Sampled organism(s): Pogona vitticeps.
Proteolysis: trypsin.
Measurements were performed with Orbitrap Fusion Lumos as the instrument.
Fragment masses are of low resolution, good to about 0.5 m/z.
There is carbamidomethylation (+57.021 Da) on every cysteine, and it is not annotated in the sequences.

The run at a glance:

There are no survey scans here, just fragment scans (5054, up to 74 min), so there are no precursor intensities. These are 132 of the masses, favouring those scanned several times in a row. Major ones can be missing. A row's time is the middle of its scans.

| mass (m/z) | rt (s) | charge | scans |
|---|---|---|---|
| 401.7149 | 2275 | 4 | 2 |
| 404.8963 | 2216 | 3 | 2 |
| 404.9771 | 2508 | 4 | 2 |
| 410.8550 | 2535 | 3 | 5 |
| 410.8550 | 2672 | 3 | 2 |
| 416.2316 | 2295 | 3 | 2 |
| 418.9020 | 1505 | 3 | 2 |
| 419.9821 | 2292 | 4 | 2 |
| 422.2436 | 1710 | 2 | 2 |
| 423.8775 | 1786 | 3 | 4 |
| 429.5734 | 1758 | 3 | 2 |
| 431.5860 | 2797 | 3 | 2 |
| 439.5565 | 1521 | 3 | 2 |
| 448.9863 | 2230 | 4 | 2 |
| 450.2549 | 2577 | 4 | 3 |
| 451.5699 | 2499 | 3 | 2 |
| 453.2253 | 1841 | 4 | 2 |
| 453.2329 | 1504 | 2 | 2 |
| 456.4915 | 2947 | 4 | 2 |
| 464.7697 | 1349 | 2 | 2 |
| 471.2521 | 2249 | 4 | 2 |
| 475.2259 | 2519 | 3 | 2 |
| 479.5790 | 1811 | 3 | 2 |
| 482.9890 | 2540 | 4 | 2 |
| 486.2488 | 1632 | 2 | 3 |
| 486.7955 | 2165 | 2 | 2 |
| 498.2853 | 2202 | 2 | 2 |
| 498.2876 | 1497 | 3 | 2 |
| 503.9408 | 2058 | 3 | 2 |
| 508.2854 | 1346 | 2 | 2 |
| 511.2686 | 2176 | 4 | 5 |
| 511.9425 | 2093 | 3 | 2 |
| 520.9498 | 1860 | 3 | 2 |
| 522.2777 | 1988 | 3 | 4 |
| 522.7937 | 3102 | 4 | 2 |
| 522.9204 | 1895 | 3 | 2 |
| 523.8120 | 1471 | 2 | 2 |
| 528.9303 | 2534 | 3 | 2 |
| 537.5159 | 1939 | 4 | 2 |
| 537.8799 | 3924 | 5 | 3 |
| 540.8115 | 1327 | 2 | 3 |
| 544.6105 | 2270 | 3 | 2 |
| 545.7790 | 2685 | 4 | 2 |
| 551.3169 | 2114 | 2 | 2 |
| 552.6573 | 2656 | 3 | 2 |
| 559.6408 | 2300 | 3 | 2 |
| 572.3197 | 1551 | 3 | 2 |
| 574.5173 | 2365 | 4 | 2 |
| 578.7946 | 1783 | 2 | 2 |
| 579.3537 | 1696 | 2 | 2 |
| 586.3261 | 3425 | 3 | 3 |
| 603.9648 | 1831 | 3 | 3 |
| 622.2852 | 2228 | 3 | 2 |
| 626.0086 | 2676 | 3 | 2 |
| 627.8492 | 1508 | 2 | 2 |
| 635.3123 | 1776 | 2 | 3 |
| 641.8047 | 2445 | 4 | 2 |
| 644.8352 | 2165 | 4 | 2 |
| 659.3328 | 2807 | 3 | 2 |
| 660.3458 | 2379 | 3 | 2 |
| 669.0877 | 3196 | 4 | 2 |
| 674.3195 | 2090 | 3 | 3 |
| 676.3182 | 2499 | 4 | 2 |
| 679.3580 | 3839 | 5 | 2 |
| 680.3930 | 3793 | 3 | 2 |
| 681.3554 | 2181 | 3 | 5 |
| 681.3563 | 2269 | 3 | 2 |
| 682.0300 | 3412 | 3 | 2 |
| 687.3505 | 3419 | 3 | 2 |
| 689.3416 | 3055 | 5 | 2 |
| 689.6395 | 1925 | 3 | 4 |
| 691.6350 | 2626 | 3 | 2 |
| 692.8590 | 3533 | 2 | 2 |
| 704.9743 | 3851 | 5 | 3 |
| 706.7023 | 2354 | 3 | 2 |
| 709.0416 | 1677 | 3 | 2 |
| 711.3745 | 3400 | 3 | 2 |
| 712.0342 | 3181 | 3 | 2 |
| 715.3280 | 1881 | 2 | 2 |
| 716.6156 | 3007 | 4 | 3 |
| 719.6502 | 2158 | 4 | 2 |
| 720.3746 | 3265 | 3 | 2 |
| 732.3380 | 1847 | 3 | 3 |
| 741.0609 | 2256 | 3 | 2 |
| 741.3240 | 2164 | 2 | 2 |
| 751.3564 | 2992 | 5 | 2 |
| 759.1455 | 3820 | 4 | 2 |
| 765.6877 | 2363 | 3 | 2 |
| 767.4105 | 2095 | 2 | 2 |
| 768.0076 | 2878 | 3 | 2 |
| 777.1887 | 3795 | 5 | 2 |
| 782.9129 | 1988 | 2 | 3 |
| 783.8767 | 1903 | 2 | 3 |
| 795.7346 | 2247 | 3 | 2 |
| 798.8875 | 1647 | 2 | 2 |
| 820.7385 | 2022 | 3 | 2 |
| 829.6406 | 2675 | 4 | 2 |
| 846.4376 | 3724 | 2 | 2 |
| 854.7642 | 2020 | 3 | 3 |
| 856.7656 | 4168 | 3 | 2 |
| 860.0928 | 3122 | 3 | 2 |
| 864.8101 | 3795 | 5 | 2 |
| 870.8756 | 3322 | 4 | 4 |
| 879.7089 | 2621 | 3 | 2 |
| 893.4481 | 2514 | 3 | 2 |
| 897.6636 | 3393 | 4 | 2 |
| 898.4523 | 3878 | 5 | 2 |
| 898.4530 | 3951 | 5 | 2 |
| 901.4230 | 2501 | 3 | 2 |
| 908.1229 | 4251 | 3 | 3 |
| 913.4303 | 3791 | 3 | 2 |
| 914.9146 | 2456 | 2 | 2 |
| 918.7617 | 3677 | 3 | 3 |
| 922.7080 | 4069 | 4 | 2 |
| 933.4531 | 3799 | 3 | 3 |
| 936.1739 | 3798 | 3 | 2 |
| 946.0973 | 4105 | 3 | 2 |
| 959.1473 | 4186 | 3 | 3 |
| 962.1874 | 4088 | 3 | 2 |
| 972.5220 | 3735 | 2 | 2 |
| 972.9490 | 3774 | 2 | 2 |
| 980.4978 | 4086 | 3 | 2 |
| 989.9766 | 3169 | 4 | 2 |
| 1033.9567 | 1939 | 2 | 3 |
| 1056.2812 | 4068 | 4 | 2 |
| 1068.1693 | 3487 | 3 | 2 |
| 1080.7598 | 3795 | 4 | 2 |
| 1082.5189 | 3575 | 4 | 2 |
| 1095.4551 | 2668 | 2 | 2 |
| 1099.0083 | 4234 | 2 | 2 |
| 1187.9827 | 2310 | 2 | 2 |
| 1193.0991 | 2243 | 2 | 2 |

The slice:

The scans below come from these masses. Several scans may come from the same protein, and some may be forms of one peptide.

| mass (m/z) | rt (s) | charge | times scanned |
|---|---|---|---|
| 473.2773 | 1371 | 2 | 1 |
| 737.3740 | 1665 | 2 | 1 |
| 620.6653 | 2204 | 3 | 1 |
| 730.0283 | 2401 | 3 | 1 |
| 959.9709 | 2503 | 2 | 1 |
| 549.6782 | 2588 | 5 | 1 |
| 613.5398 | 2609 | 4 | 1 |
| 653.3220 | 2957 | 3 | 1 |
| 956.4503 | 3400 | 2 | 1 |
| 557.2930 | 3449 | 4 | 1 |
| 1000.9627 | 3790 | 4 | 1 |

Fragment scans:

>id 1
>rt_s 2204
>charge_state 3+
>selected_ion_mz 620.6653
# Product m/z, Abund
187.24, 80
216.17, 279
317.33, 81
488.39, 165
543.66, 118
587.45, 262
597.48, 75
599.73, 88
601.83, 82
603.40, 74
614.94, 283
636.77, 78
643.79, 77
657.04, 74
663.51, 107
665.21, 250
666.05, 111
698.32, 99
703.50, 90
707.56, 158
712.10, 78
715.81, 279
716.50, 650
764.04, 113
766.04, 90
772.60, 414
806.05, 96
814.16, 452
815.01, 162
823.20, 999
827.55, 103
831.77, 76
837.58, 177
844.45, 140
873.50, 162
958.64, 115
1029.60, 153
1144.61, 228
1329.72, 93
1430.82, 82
Possible peptides: {"SKTITGKDANQEVEIAR": "99%"}
Matched peaks: {"488.39": "y4+", "587.45": "y5+", "844.45": "y7+", "958.64": "y8+", "1029.60": "y9+", "636.77": "y11++", "1329.72": "y12+", "665.21": "y12++", "1430.82": "y13+", "715.81": "y13++", "772.60": "y14++", "823.20": "y15++", "216.17": "b2+", "317.33": "b3+", "827.55": "y7-NH3+", "814.16": "y15-H2O++", "716.50": "y6+ or b7+", "1144.61": "y10+ or b11+", "614.94": "p-H2O+++"}

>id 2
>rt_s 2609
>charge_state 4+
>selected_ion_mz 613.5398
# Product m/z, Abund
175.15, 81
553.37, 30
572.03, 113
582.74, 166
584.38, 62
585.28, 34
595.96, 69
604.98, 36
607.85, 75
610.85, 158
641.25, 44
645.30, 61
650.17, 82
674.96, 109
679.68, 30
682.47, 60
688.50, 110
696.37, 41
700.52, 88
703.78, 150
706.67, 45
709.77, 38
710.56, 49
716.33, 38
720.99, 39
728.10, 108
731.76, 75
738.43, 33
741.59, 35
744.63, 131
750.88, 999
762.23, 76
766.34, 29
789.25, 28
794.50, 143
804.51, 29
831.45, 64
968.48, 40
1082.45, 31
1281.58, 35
Possible peptides: {"AMGEEVTRGHTDAQHMFLHQR": "99%"}
Matched peaks: {"175.15": "y1+", "553.37": "y4+", "700.52": "y5+", "831.45": "y6+", "968.48": "y7+", "584.38": "y9++", "789.25": "y13++", "688.50": "y17+++", "794.50": "y20+++", "744.63": "y19-H2O+++"}

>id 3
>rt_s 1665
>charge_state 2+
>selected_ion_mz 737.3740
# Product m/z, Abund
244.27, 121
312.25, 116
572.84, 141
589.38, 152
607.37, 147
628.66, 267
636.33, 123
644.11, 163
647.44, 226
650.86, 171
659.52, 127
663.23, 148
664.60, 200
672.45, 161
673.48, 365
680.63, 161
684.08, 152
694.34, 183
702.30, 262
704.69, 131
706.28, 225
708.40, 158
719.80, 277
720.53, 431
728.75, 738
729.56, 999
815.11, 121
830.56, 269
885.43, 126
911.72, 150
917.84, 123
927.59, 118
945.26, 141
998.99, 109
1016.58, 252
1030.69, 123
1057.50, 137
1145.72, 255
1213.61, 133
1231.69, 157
Possible peptides: {"GGSQQADKLGDRNK": "99%"}
Matched peaks: {"589.38": "y5+", "702.30": "y6+", "830.56": "y7+", "1016.58": "y9+", "572.84": "y10++", "680.63": "y12++", "885.43": "b9+", "1057.50": "b11+", "1213.61": "b12+", "607.37": "b12++", "664.60": "b13++", "312.25": "b4-H2O+", "728.75": "p-H2O++"}

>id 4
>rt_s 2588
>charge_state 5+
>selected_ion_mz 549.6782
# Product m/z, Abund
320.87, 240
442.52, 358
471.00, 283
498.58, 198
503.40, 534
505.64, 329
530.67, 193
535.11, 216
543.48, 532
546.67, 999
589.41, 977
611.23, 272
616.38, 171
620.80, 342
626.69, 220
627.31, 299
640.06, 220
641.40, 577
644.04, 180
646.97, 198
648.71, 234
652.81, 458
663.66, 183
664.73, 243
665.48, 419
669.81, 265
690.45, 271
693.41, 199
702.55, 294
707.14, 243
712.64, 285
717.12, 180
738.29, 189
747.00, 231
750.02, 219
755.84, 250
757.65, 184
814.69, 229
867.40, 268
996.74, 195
Possible peptides: {"HKDVEEEIHNHRPALDALHEQAR": "99%"}
Matched peaks: {"503.40": "y4+", "320.87": "y5++", "611.23": "y11++", "757.65": "y13++", "505.64": "y13+++", "814.69": "y14++", "543.48": "y14+++", "589.41": "y15+++", "669.81": "y17+++", "755.84": "y19+++", "738.29": "b6+", "867.40": "b7+", "616.38": "b10++", "641.40": "b16+++", "996.74": "b17++", "702.55": "b18+++"}

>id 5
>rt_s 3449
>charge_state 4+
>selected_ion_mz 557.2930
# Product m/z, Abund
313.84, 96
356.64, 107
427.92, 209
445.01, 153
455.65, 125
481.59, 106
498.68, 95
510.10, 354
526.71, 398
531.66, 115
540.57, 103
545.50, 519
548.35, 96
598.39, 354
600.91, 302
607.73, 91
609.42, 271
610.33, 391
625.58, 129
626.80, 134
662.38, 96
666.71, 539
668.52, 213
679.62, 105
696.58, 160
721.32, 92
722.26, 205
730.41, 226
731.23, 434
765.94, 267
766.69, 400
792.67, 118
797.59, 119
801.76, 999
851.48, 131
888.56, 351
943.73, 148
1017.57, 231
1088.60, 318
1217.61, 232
Possible peptides: {"VAAVNAVAAELEAEGYHDLKR": "99%"}
Matched peaks: {"668.52": "y5+", "888.56": "y7+", "445.01": "y7++", "1017.57": "y8+", "1088.60": "y9+", "1217.61": "y10+", "609.42": "y10++", "730.41": "y12++", "765.94": "y13++", "801.76": "y14++", "943.73": "y17++", "625.58": "b7+", "696.58": "b8+", "792.67": "y14-H2O++"}

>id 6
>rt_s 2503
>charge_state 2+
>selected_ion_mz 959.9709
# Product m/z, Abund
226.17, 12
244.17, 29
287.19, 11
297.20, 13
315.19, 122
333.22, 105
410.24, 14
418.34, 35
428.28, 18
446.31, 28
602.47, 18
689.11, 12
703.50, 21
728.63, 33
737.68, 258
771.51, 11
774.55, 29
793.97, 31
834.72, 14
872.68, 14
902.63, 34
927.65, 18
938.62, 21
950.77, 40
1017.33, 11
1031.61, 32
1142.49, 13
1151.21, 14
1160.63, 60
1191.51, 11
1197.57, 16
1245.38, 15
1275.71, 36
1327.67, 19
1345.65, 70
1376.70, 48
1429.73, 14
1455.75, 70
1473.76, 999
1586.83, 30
Possible peptides: {"SSSAIPTDEEQATGLERK": "99%"}
Matched peaks: {"602.47": "y5+", "703.50": "y6+", "774.55": "y7+", "902.63": "y8+", "1031.61": "y9+", "1160.63": "y10+", "1275.71": "y11+", "1376.70": "y12+", "1473.76": "y13+", "737.68": "y13++", "1586.83": "y14+", "793.97": "y14++", "333.22": "b4+", "446.31": "b5+", "1455.75": "y13-H2O+", "728.63": "y13-H2O++", "244.17": "b3-H2O+", "315.19": "b4-H2O+", "428.28": "b5-H2O+", "418.34": "a5+"}

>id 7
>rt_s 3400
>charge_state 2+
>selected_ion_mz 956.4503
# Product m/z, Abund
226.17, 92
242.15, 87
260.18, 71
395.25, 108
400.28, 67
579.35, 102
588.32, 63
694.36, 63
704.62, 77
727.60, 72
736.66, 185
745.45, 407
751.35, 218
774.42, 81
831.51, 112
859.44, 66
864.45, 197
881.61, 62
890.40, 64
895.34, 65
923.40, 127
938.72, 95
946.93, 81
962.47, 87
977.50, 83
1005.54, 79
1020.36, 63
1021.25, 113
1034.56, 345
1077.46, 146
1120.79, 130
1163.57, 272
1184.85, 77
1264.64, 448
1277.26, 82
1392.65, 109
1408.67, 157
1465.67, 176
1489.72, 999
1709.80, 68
Possible peptides: {"TTGYPQTEGLLGDCMLR": "99%"}
Matched peaks: {"579.35": "y4+", "694.36": "y5+", "751.35": "y6+", "864.45": "y7+", "977.50": "y8+", "1034.56": "y9+", "1163.57": "y10+", "1264.64": "y11+", "1392.65": "y12+", "1489.72": "y13+", "745.45": "y13++", "260.18": "b3+", "736.66": "y13-H2O++", "242.15": "b3-H2O+", "395.25": "a4+", "1465.67": "a14+"}

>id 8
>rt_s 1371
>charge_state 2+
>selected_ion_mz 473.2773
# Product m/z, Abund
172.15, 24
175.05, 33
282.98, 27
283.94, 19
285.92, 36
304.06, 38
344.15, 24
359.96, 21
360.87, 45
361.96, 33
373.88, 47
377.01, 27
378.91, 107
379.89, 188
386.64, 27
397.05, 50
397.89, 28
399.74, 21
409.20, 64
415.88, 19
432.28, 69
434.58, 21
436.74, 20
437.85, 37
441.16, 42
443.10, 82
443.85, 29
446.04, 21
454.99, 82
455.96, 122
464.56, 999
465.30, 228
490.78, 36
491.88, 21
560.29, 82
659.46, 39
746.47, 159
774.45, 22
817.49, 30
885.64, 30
Possible peptides: {"QASVKKER": "99%"}
Matched peaks: {"175.05": "y1+", "304.06": "y2+", "432.28": "y3+", "560.29": "y4+", "659.46": "y5+", "746.47": "y6+", "373.88": "y6++", "817.49": "y7+", "172.15": "a2+", "464.56": "p-H2O++"}

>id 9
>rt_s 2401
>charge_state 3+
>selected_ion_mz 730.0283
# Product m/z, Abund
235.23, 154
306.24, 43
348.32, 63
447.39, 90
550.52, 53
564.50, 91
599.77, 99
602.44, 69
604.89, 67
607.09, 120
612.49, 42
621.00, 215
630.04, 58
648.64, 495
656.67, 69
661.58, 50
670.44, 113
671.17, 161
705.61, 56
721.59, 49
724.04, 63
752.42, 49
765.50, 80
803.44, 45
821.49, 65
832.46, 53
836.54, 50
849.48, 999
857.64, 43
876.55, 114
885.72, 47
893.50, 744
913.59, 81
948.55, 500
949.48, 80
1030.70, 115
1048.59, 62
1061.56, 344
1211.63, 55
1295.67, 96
Possible peptides: {"KYAGTKEDPHLVPSTEEMR": "99%"}
Matched peaks: {"306.24": "y2+", "752.42": "y6+", "849.48": "y7+", "948.55": "y8+", "1061.56": "y9+", "599.77": "y10++", "1295.67": "y11+", "648.64": "y11++", "913.59": "y16++", "1030.70": "y18++", "893.50": "b8+", "564.50": "b10++", "621.00": "b11++", "670.44": "b12++", "832.46": "y7-NH3+", "661.58": "b12-H2O++", "447.39": "b8++ or b12+++", "949.48": "y8+ M+1"}

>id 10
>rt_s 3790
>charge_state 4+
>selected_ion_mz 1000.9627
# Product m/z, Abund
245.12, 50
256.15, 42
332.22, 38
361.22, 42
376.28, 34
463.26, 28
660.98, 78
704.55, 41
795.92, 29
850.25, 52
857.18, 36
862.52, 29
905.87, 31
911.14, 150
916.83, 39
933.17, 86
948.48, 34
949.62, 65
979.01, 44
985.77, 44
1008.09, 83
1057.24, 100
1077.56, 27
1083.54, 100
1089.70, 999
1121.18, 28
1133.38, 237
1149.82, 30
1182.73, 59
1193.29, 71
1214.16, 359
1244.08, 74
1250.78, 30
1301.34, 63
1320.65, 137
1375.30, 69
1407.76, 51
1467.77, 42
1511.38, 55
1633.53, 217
Possible peptides: {"SSVSPFMPFSWFTDSGKGSASSGSTASPTSSPKNEAFSR": "90%"}
Matched peaks: {"948.48": "y8+", "1320.65": "y12+", "660.98": "y12++", "1407.76": "y13+", "704.55": "y13++", "862.52": "y17++", "905.87": "y18++", "949.62": "y19++", "1057.24": "y22++", "1121.18": "y23++", "1149.82": "y24++", "1193.29": "y25++", "795.92": "y25+++", "1250.78": "y26++", "1301.34": "y27++", "916.83": "y28+++", "1467.77": "y29++", "979.01": "y29+++", "1511.38": "y30++", "1633.53": "y32++", "1214.16": "y35+++", "361.22": "b4+", "245.12": "y2-NH3+", "463.26": "y4-NH3+", "256.15": "b3-H2O+", "911.14": "y28-H2O+++ or y28-NH3+++", "1008.09": "b19-H2O++ or y30+++", "1083.54": "y32-H2O+++ or y32-NH3+++"}

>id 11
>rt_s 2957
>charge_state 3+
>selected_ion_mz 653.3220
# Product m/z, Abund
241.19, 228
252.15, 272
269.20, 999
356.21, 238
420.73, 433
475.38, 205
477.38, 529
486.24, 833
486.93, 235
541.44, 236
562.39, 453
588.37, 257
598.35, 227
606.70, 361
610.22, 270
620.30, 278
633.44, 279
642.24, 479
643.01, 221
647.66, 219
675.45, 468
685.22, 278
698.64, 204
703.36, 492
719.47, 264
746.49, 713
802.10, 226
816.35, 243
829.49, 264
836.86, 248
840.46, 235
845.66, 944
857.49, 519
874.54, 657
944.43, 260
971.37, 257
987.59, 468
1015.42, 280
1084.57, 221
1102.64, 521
Possible peptides: {"MHSAYEHDIQALSTQVK": "99%"}
Matched peaks: {"475.38": "y4+", "562.39": "y5+", "675.45": "y6+", "746.49": "y7+", "874.54": "y8+", "987.59": "y9+", "1102.64": "y10+", "620.30": "y11++", "685.22": "y12++", "802.10": "y14++", "845.66": "y15++", "269.20": "b2+", "356.21": "b3+", "719.47": "b6+", "971.37": "b8+", "486.24": "b8++", "1084.57": "b9+", "606.70": "b10++", "642.24": "b11++", "477.38": "b8-H2O++", "633.44": "b11-H2O++", "241.19": "a2+", "647.66": "p-H2O+++"}

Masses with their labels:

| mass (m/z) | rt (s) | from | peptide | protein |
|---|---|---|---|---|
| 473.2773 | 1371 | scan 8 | QASVKKER | DGKB |
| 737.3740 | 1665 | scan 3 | GGSQQADKLGDRNK | DGKB |
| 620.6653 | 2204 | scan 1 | SKTITGKDANQEVEIAR | PRKAR2A |
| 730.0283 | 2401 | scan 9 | KYAGTKEDPHLVPSTEEMR | COX5B |
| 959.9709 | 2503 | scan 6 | SSSAIPTDEEQATGLERK | COX5B |
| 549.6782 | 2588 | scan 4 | HKDVEEEIHNHRPALDALHEQAR | SPTBN2 |
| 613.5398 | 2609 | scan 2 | AMGEEVTRGHTDAQHMFLHQR | SPTBN2 |
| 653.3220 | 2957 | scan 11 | MHSAYEHDIQALSTQVK | SPTBN2 |
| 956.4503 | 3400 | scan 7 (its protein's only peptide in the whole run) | TTGYPQTEGLLGDCMLR | SH3GL3 (rests on one peptide) |
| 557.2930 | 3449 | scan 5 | VAAVNAVAAELEAEGYHDLKR | SPTBN2 |
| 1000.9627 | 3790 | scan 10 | SSVSPFMPFSWFTDSGKGSASSGSTASPTSSPKNEAFSR | SAMD14 |

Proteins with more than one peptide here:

- Scans 2, 4, 5 and 11: 4 peptides of Spectrin beta chain (SPTBN2, A0ABM5F3V8). These scans cover residues 494-514, 802-824, 1139-1159 and 1858-1874 of its 2389 residues.
- Scans 3 and 8: 2 peptides of Diacylglycerol kinase (DGKB, A0A6J0SQL9). These scans cover residues 390-411 of its 801 residues.
- Scans 6 and 9: 2 peptides of Cytochrome c oxidase subunit 5B, mitochondrial (COX5B, A0ABM5G0W0). These scans cover residues 33-50 and 69-87 of its 129 residues.